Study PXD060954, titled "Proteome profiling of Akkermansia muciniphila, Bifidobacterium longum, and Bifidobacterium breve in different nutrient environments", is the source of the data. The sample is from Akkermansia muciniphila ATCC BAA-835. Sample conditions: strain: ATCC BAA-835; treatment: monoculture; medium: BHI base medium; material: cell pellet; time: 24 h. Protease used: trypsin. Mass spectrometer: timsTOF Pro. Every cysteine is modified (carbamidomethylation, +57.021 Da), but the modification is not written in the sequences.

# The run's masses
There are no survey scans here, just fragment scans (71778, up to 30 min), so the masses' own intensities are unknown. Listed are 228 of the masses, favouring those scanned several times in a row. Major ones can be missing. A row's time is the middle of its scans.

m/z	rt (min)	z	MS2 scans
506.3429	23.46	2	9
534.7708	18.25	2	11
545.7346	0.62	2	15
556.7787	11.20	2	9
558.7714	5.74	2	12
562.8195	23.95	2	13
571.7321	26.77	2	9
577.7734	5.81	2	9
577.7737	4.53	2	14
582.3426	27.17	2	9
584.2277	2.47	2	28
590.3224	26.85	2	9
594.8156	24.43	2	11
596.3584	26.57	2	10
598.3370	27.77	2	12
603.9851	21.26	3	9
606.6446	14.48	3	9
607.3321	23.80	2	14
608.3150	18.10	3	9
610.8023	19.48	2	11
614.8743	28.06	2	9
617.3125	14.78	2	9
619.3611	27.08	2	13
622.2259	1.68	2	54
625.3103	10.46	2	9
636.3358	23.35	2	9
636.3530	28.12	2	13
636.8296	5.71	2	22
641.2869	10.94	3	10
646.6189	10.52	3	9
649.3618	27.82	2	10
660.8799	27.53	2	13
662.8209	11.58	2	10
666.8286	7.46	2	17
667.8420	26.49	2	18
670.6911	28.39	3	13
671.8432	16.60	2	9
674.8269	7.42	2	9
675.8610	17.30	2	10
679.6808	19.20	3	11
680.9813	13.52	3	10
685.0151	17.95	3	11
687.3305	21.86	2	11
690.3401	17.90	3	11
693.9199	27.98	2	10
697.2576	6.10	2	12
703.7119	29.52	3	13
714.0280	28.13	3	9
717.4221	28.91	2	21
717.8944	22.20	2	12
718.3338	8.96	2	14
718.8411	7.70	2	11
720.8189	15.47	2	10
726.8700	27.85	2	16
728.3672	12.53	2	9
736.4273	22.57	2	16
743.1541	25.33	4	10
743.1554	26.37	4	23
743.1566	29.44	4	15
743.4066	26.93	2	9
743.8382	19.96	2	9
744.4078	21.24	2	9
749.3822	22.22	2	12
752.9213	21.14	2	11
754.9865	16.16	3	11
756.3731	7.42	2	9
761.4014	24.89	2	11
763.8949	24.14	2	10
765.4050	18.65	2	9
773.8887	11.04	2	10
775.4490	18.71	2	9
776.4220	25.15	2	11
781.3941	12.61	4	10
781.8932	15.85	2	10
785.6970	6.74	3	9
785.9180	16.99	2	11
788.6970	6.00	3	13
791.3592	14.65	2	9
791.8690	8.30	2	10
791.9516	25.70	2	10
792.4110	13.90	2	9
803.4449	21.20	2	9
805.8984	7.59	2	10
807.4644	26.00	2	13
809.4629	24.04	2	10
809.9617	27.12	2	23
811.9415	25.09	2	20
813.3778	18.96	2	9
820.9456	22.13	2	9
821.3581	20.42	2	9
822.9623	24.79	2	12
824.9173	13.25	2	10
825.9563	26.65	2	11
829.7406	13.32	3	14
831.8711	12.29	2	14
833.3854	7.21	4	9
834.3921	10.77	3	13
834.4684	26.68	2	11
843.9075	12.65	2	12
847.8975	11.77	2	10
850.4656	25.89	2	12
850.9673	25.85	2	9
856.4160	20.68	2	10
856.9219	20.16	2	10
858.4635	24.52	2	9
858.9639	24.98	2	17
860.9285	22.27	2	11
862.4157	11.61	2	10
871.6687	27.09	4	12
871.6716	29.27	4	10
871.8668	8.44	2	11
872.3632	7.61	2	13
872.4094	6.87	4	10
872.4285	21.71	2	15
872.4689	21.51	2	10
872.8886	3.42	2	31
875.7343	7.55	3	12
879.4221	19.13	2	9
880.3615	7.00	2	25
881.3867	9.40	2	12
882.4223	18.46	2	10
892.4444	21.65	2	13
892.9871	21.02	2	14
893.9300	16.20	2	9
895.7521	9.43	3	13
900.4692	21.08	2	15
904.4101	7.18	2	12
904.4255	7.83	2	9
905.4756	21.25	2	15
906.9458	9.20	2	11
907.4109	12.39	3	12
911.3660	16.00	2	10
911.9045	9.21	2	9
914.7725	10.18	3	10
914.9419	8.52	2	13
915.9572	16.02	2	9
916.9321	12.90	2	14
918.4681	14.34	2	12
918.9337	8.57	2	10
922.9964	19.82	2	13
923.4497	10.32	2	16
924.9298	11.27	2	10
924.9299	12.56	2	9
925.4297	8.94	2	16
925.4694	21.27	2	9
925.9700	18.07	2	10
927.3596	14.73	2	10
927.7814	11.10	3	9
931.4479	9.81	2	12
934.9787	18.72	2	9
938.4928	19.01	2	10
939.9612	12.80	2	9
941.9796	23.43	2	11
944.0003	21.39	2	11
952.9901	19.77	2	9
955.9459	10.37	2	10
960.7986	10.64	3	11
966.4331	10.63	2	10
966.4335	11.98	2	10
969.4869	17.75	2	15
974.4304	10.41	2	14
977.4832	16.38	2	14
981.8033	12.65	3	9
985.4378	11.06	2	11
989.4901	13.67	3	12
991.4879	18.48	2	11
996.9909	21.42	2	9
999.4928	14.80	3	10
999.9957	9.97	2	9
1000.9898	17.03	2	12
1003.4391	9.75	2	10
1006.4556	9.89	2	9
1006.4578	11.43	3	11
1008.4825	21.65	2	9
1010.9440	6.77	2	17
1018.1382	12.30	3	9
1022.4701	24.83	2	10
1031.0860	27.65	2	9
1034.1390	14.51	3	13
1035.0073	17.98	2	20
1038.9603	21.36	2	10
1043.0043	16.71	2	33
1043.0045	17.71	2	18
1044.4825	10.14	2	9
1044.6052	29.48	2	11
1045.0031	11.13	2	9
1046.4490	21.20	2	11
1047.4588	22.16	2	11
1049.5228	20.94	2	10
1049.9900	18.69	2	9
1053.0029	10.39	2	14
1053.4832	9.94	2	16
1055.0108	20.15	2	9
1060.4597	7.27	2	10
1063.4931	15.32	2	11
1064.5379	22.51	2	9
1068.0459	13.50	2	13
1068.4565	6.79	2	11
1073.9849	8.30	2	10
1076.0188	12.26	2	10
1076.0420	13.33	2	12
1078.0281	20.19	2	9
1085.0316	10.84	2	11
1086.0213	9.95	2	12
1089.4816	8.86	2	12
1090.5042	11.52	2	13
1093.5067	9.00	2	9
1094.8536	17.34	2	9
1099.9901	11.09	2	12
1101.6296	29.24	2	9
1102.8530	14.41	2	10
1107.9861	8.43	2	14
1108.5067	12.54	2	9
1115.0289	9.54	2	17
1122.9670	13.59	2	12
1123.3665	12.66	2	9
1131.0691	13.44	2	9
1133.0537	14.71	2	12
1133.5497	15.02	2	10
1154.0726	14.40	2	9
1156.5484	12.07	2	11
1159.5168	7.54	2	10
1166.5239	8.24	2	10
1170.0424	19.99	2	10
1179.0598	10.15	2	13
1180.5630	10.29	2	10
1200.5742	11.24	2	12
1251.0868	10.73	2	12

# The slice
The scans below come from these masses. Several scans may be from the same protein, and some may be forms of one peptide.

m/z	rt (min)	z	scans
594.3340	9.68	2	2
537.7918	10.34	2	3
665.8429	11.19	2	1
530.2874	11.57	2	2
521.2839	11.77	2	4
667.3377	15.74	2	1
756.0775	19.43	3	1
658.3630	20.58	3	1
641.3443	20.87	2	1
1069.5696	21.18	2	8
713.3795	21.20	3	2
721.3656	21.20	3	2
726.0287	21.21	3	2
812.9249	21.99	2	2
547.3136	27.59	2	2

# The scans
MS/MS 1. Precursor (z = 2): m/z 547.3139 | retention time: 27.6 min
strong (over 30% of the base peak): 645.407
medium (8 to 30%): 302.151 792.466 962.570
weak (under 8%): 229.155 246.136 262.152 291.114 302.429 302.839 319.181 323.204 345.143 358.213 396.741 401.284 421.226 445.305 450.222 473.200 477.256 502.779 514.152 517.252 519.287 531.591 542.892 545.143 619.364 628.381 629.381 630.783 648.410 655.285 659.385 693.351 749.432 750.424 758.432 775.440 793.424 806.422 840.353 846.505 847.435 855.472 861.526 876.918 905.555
Potential peptides:
  MGLFPFLIR (99%)
Annotated peaks: 302.151 b3, 323.204 y5++, 396.741 y6++, 401.284 y3, 628.381 y5-NH3, 645.407 y5, 693.351 b6, 775.440 y6-NH3, 792.466 y6, 806.422 b7, 905.555 y7, 962.570 y8

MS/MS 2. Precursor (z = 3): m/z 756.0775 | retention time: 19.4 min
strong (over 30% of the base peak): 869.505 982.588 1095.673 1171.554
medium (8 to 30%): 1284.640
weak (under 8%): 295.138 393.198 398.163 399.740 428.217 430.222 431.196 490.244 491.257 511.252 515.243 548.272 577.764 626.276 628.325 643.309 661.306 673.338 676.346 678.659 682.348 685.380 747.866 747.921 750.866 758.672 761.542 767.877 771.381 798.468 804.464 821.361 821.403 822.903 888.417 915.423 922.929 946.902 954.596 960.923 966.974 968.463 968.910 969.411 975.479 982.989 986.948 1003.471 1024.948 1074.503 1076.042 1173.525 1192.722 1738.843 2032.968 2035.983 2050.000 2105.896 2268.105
Potential peptides:
  KILADSGIAIIPADNLDEAAQK (90%)
Annotated peaks: 398.163 internal-PADN, 399.740 b8++, 511.252 internal-PADNL, 577.764 y11-NH3++, 626.276 internal-PADNLD, 643.309 y6-H2O, 661.306 y6, 685.380 b7, 798.468 b8, 869.505 b9, 954.596 a10, 982.588 b10, 1003.471 y9, 1074.503 y10, 1095.673 b11, 1171.554 y11, 1192.722 b12, 1284.640 y12

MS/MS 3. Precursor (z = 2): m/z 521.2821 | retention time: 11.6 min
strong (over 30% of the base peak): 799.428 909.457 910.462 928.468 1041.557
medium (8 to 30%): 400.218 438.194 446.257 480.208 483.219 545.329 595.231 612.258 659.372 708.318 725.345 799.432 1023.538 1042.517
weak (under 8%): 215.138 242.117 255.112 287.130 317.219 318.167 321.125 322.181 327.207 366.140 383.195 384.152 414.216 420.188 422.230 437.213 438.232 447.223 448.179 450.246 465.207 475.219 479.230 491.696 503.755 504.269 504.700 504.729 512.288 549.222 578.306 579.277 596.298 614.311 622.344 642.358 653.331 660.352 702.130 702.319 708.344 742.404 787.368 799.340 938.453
Potential peptides:
  LEGT(-h2o)NVEIGK (90%)
Annotated peaks: 215.138 a2, 317.219 y3, 383.195 b4, 384.152 internal-EGT(-h2o)N, 400.218 y8++, 446.257 y4, 479.230 b5-H2O, 480.208 b5-NH3, 545.329 y5, 579.277 b6-NH3, 596.298 b6, 642.358 y6-NH3, 659.372 y6, 708.318 b7-NH3, 725.345 b7, 742.404 y7, 799.432 y8, 910.462 y9-H2O, 928.468 y9, 1041.557 prec

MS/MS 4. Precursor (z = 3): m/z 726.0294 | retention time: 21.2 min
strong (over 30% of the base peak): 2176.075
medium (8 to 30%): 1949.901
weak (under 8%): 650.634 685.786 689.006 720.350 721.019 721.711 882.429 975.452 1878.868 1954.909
Potential peptides:
  ILADSGIAIIPADNLDEAAQK with a calcium ion in place of two protons (+37.947 Da) (unlocalised) (30%)
Annotated peaks: 720.350 prec-NH3+++, 882.429 y17++, 975.452 y19++, 1878.868 y18, 1949.901 y19, 2176.075 prec

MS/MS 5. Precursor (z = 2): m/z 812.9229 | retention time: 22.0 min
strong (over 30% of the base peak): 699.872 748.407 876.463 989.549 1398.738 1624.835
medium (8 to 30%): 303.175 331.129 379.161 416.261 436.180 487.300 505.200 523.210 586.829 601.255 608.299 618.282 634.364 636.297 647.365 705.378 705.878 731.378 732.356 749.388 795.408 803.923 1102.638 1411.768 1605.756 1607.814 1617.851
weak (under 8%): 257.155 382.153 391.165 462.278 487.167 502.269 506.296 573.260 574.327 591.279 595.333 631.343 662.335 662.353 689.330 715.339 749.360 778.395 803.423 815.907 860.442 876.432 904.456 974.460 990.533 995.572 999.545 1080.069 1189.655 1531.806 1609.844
Potential peptides:
  TNYGSLLQNFALQR (99%)
Annotated peaks: 303.175 y2, 379.161 b3, 416.261 y3, 436.180 b4, 487.300 y4, 505.200 b5-H2O, 523.210 b5, 586.829 y10-NH3++, 595.333 y10++, 608.299 a6, 618.282 b6-H2O, 634.364 y5, 636.297 b6, 705.378 y12++, 705.878 y12++ 13C, 731.378 b7-H2O, 732.356 b7-NH3, 748.407 y6, 749.388 b7, 803.923 prec-H2O++, 876.463 y7, 974.460 b9-NH3, 989.549 y8, 1102.638 y9, 1189.655 y10, 1624.835 prec

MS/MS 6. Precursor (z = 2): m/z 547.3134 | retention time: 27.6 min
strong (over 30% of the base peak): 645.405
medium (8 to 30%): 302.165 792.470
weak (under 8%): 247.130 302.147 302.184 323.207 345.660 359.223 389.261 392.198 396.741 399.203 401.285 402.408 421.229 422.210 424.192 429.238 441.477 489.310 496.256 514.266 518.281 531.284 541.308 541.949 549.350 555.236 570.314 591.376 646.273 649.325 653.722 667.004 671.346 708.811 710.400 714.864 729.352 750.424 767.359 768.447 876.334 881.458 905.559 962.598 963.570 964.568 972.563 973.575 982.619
The same precursor as scan 1 and at about the same time. The peaks in common include scan 1's y3, y5, y5++, y6, y6++ and y7.
Potential peptides:
  MGLFPFLIR (99%)
Annotated peaks: 323.207 y5++, 392.198 internal-FPF, 396.741 y6++, 401.285 y3, 645.405 y5, 792.470 y6, 905.559 y7

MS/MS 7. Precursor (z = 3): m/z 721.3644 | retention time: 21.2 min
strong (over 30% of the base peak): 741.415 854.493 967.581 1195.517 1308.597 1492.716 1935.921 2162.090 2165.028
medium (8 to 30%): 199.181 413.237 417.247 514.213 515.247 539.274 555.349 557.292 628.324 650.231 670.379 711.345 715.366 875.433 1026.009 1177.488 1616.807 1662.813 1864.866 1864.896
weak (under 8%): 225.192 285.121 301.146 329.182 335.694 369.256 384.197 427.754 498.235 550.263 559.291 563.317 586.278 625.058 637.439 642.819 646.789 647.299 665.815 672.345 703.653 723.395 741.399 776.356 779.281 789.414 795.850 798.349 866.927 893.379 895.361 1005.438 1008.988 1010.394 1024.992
Potential peptides:
  ILADSGIAIIPADNLDEAAQK + an aluminium ion in place of three protons (+23.958 Da) (site open) (90%)
Annotated peaks: 199.181 a2, 329.182 y3-NH3, 413.237 b4, 417.247 y4, 514.213 y9++, 539.274 b6-H2O, 557.292 b6, 650.231 internal-PAD(al)NLD, 670.379 b7, 711.345 y13++, 715.366 prec-H2O+++, 723.395 b8-H2O, 741.415 b8, 854.493 b9, 866.927 y17-NH3++, 875.433 y17++, 967.581 b10, 1010.394 y9-NH3, 1024.992 y20++, 1177.488 y11-H2O, 1195.517 y11, 1308.597 y12, 1492.716 y14, 1616.807 b16, 1662.813 y16, 1864.896 y18, 1935.921 y19, 2162.090 prec

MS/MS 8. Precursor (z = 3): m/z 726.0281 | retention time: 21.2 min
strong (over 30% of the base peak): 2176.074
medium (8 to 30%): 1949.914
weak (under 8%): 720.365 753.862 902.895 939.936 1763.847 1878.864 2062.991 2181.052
Potential peptides:
  ILADSGIAIIPADNLDEAAQK plus a calcium ion in place of two protons (+37.947 Da), site not determined (40%)
Annotated peaks: 720.365 prec-NH3+++, 753.862 y14++, 939.936 y18++, 1763.847 y17, 1878.864 y18, 1949.914 y19, 2062.991 y20, 2176.074 prec

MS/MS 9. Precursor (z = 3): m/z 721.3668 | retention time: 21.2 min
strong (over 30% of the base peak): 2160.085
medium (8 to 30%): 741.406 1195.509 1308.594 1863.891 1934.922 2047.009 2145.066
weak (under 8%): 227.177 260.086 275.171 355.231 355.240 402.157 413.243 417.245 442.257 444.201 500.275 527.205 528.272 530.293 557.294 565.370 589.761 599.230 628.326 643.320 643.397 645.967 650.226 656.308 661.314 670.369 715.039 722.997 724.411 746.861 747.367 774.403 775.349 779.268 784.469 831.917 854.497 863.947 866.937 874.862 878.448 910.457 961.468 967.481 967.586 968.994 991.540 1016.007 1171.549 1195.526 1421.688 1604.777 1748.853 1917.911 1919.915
Same precursor as scan 7 and at about the same time. The peaks in common include scan 7's b6, b7, b8, b9, b10, y4, y11 and y12.
Potential peptides:
  ILADSGIAIIPADNLDEAAQK with an aluminium ion in place of three protons (+23.958 Da) (unlocalised) (90%)
Annotated peaks: 227.177 b2, 260.086 internal-DSG, 275.171 y2, 355.231 internal-GIAI, 413.243 b4, 417.245 y4, 500.275 b5, 528.272 y5-H2O, 557.294 b6, 661.314 y6, 670.369 b7, 741.406 b8, 746.861 y14++, 774.403 y7, 831.917 y16++, 854.497 b9, 866.937 y17-NH3++, 967.586 b10, 1016.007 y20-H2O++, 1195.509 y11, 1308.594 y12, 1421.688 y13, 1917.911 y19-H2O

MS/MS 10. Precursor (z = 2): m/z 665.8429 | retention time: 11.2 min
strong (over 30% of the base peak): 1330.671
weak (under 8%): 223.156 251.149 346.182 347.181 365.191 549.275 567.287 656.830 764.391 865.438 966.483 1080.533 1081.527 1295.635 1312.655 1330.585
Potential peptides:
  HLNTTPITYDR (90%)
Annotated peaks: 223.156 a2, 251.149 b2, 347.181 b3-H2O, 365.191 b3, 549.275 b5-H2O, 567.287 b5, 656.830 prec-H2O++, 764.391 y6, 865.438 y7, 966.483 y8, 1080.533 y9, 1081.527 y9 13C, 1330.671 prec

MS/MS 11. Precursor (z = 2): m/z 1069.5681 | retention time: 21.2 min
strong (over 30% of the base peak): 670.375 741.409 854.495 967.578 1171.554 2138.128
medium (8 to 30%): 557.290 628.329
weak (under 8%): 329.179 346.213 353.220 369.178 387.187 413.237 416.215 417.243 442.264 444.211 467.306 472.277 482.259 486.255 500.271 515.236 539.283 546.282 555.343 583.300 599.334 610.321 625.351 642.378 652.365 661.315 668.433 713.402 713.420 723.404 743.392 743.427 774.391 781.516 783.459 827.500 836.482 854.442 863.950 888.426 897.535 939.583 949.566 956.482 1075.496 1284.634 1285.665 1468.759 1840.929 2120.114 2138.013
Against scan 7, the neutral mass is about 23.95 Da lighter. Shared peaks include scan 7's b4, b6, b7, b8, b9, b10 and y4. Shifted by that mass: scan 7's y11 to 1171.554, y12 to 1284.634, y14 to 1468.759, y18 to 1840.929.
Potential peptides:
  ILADSGIAIIPADNLDEAAQK (99%)
Annotated peaks: 329.179 y3-NH3, 387.187 internal-LADS, 413.237 b4, 417.243 y4, 472.277 a5, 482.259 b5-H2O, 500.271 b5, 539.283 b6-H2O, 546.282 y5, 557.290 b6, 642.378 a7, 652.365 b7-H2O, 661.315 y6, 670.375 b7, 713.420 a8, 723.404 b8-H2O, 741.409 b8, 774.391 y7, 836.482 b9-H2O, 854.442 y17-H2O++, 854.495 b9, 939.583 a10, 949.566 b10-H2O, 956.482 y19++, 967.578 b10, 1171.554 y11, 1284.634 y12, 1468.759 y14, 1840.929 y18, 2138.128 prec

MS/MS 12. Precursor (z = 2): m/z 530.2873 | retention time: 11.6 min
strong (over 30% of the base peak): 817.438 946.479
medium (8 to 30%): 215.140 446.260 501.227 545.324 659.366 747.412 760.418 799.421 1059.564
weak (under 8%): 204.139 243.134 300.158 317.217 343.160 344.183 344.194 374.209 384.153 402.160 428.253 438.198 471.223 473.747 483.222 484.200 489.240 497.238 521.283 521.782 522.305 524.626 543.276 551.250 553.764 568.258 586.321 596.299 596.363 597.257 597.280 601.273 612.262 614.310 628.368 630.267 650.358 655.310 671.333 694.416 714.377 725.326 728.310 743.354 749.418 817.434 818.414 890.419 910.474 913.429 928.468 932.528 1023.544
Compared with scan 3, the neutral mass is about 18.01 Da heavier. Recurring here: that scan's y3, y4, y5 and y6. Shifted by that mass: that scan's b6 to 614.310, b7 to 743.354, y7 to 760.418, y8 to 817.438, y9 to 946.479.
Potential peptides:
  LEGTNVEIGK (99%)
Annotated peaks: 215.140 a2, 243.134 b2, 300.158 b3, 317.217 y3, 343.160 internal-NVE, 402.160 internal-EGTN, 428.253 y4-H2O, 446.260 y4, 473.747 y9++, 497.238 b5-H2O, 521.283 prec-H2O++, 521.782 prec-NH3++, 545.324 y5, 586.321 a6, 596.299 b6-H2O, 597.280 b6-NH3, 614.310 b6, 659.366 y6, 743.354 b7, 760.418 y7, 799.421 y8-H2O, 817.438 y8, 928.468 y9-H2O, 946.479 y9, 1059.564 prec

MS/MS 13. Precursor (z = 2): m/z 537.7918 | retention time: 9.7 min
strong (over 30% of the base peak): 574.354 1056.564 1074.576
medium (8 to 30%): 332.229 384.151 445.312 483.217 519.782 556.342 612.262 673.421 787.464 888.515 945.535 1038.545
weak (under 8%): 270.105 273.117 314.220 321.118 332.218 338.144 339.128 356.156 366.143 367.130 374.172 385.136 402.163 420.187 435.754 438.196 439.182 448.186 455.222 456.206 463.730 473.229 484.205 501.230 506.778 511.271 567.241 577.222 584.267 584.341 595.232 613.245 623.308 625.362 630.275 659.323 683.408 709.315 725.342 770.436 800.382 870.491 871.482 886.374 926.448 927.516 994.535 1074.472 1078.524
Potential peptides:
  EGTNVEIGKK (99%)
Annotated peaks: 270.105 b3-H2O, 273.117 internal-GTN, 314.220 y3-H2O, 332.229 y3, 384.151 b4-H2O, 385.136 b4-NH3, 402.163 b4, 435.754 y8-H2O++, 445.312 y4, 483.217 b5-H2O, 484.205 b5-NH3, 501.230 b5, 556.342 y5-H2O, 574.354 y5, 612.262 b6-H2O, 613.245 b6-NH3, 630.275 b6, 673.421 y6, 725.342 b7-H2O, 770.436 y7-NH3, 787.464 y7, 800.382 b8, 870.491 y8-H2O, 871.482 y8-NH3, 888.515 y8, 927.516 y9-H2O, 945.535 y9, 1074.576 prec

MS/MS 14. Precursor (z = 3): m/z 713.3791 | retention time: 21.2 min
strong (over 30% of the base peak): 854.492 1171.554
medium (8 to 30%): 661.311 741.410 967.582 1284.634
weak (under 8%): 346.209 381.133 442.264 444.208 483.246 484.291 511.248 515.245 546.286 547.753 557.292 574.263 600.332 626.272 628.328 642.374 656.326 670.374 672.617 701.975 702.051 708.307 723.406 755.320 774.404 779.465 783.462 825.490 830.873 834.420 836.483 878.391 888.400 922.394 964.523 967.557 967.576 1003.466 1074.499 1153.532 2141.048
Same neutral mass as scan 11, at another charge and at about the same time. Shared peaks include that scan's b8, b9, b10, y5, y6, y7, y11 and y12.
Potential peptides:
  ILADSGIAIIPADNLDEAAQK (99%)
Annotated peaks: 346.209 y3, 511.248 internal-PADNL, 546.286 y5, 557.292 b6, 626.272 internal-PADNLD, 661.311 y6, 670.374 b7, 723.406 b8-H2O, 741.410 b8, 774.404 y7, 836.483 b9-H2O, 854.492 b9, 967.582 b10, 1003.466 y9, 1074.499 y10, 1153.532 y11-H2O, 1171.554 y11, 1284.634 y12

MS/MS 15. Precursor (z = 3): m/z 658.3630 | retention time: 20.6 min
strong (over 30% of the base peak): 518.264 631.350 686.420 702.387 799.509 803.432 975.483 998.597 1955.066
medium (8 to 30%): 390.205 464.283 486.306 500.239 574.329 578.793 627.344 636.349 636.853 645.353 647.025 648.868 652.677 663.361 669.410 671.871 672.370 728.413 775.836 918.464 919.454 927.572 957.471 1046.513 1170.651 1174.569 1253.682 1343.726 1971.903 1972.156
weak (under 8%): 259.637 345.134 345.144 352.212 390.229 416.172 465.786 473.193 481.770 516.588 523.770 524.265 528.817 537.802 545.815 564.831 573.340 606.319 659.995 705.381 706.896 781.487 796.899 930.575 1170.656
Potential peptides:
  KPFLSILQAGDTAIQNTR (99%)
Annotated peaks: 259.637 y4++, 390.205 y3, 464.283 b8++, 486.306 b4, 518.264 y4, 523.770 y10++, 573.340 b5, 578.793 y11-H2O++, 627.344 b12-H2O++, 631.350 y5, 636.349 b12++, 636.853 b12++ 13C, 652.677 prec-NH3+++, 663.361 b13-NH3++, 671.871 b13++, 672.370 b13++ 13C, 686.420 b6, 702.387 y6, 728.413 b14++, 781.487 b7-H2O, 799.509 b7, 803.432 y7, 918.464 y8, 927.572 b8, 957.471 y9-H2O, 975.483 y9, 998.597 b9, 1046.513 y10, 1170.651 b11, 1174.569 y11, 1253.682 b12-H2O

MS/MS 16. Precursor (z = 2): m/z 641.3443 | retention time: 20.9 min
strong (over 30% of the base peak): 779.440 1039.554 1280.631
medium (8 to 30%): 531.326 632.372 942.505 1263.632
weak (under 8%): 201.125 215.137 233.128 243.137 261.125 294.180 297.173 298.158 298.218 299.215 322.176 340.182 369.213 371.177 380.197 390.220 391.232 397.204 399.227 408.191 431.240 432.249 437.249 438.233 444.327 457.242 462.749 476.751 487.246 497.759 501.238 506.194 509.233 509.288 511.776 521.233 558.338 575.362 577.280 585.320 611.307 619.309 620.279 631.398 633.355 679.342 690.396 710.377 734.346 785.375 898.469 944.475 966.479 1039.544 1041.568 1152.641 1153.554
Potential peptides:
  ELPYFTGISVR (99%)
Annotated peaks: 215.137 a2, 233.128 internal-PY-CO, 243.137 b2, 261.125 internal-PY, 322.176 b3-H2O, 340.182 b3, 390.220 y7++, 408.191 internal-PYF, 462.749 y8-H2O++, 531.326 y5, 632.372 y6, 679.342 internal-PYFTGI, 779.440 y7, 942.505 y8, 1039.554 y9, 1152.641 y10

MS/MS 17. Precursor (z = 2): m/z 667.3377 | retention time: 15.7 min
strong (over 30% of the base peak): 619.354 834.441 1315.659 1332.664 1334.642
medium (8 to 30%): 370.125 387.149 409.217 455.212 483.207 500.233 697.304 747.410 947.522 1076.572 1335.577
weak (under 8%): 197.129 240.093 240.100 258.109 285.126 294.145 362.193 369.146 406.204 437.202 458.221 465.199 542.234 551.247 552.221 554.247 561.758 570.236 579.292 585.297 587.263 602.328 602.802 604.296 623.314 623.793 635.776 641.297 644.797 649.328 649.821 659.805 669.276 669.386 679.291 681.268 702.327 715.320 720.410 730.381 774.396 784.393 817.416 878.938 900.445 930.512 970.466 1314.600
Potential peptides:
  QEEISQPISFR (99%)
Annotated peaks: 240.093 b2-H2O, 258.109 b2, 370.125 b3-NH3, 387.149 b3, 409.217 y3, 458.221 internal-EISQ, 483.207 b4-NH3, 500.233 b4, 570.236 b5-NH3, 587.263 b5, 602.328 y5-NH3, 619.354 y5, 697.304 b6-H2O, 715.320 b6, 730.381 y6-NH3, 747.410 y6, 817.416 y7-NH3, 834.441 y7, 947.522 y8, 1076.572 y9

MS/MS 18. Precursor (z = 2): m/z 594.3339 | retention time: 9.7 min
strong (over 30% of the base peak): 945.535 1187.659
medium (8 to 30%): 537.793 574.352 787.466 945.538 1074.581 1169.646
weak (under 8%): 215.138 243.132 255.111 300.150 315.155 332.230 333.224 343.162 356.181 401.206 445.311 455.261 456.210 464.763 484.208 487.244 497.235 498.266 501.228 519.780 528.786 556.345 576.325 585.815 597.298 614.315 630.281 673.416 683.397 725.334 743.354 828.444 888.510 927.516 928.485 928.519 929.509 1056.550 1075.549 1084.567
Against scan 13, the neutral mass is about 113.08 Da heavier. Recurring here: scan 13's y3, y4, y5, y6, y7, y8 and y9. Moved by the same mass: scan 13's b5 to 614.315 (b6 here), b6 to 743.354 (b7 here).
Potential peptides:
  LEGTNVEIGKK (99%)
Annotated peaks: 215.138 a2, 243.132 b2, 300.150 b3, 332.230 y3, 343.162 internal-NVE, 401.206 b4, 445.311 y4, 464.763 y9-NH3++, 497.235 b5-H2O, 528.786 y10-H2O++, 537.793 y10++, 556.345 y5-H2O, 574.352 y5, 585.815 prec-NH3++, 597.298 b6-NH3, 614.315 b6, 673.416 y6, 725.334 b7-H2O, 743.354 b7, 787.466 y7, 888.510 y8, 927.516 y9-H2O, 928.519 y9-NH3, 945.538 y9, 1056.550 y10-H2O, 1074.581 y10, 1187.659 prec

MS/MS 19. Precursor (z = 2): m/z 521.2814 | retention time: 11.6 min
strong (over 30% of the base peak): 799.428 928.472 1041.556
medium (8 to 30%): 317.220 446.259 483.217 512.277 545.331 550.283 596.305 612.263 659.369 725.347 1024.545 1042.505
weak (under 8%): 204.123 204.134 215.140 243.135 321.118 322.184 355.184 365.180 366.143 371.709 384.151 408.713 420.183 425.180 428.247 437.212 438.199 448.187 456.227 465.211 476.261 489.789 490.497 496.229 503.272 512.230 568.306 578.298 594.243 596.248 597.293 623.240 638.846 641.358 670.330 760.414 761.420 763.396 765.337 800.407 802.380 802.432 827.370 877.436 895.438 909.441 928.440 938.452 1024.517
The same precursor as scan 3 and at about the same time. The peaks in common include scan 3's b6, b7, y3, y4, y5, y6, y8 and y9.
Potential peptides:
  LEGT(-h2o)NVEIGK (85%)
Annotated peaks: 204.134 y2, 215.140 a2, 243.135 b2, 317.220 y3, 365.180 b4-H2O, 371.709 y7++, 384.151 internal-EGT(-h2o)N, 428.247 y4-H2O, 446.259 y4, 456.227 y9-NH3++, 512.277 prec-H2O++, 545.331 y5, 568.306 a6, 578.298 b6-H2O, 596.305 b6, 641.358 y6-H2O, 659.369 y6, 725.347 b7, 799.428 y8, 877.436 b9-H2O, 895.438 b9, 928.472 y9, 1041.556 prec

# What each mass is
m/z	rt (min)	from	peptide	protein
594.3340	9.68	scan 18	LEGTNVEIGKK	sucC
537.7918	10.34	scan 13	EGTNVEIGKK	sucC
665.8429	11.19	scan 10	HLNTTPITYDR	Polysaccharide pyruvyl transferase domain-containing protein (B2UPM6)
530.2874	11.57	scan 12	LEGTNVEIGK	sucC
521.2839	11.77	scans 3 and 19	LEGT(-h2o)NVEIGK	sucC
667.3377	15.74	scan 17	QEEISQPISFR	Polysaccharide pyruvyl transferase domain-containing protein (B2UPM6)
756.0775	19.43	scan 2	KILADSGIAIIPADNLDEAAQK	sucC
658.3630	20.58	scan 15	KPFLSILQAGDTAIQNTR	Polysaccharide pyruvyl transferase domain-containing protein (B2UPM6)
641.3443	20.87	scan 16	ELPYFTGISVR	Polysaccharide pyruvyl transferase domain-containing protein (B2UPM6)
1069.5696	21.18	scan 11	ILADSGIAIIPADNLDEAAQK	sucC
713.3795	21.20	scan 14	ILADSGIAIIPADNLDEAAQK	sucC
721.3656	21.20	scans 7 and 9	ILADSGIAIIPADNLDEAAQK with an aluminium ion in place of three protons (+23.958 Da); the site is not settled	sucC
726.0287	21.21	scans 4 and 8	ILADSGIAIIPADNLDEAAQK plus a calcium ion in place of two protons (+37.947 Da), site not determined (only a guess)	sucC, if the peptide is right
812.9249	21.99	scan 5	TNYGSLLQNFALQR	Polysaccharide pyruvyl transferase domain-containing protein (B2UPM6)
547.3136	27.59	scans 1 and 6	MGLFPFLIR	Polysaccharide pyruvyl transferase domain-containing protein (B2UPM6)

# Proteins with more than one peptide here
- Scans 1, 5, 6, 10, 15, 16 and 17: 6 peptides of Polysaccharide pyruvyl transferase domain-containing protein (Amuc_2095, B2UPM6). These scans cover residues 22-35, 40-59, 109-119, 180-190 and 315-332 of its 394 residues.
- Scans 2, 3, 7, 9, 11, 12, 13, 14, 18 and 19: 5 peptides of Succinate--CoA ligase [ADP-forming] subunit beta (sucC, B2UMH5). These scans cover residues 356-387 of its 393 residues. Scans 4 and 8 may belong here too.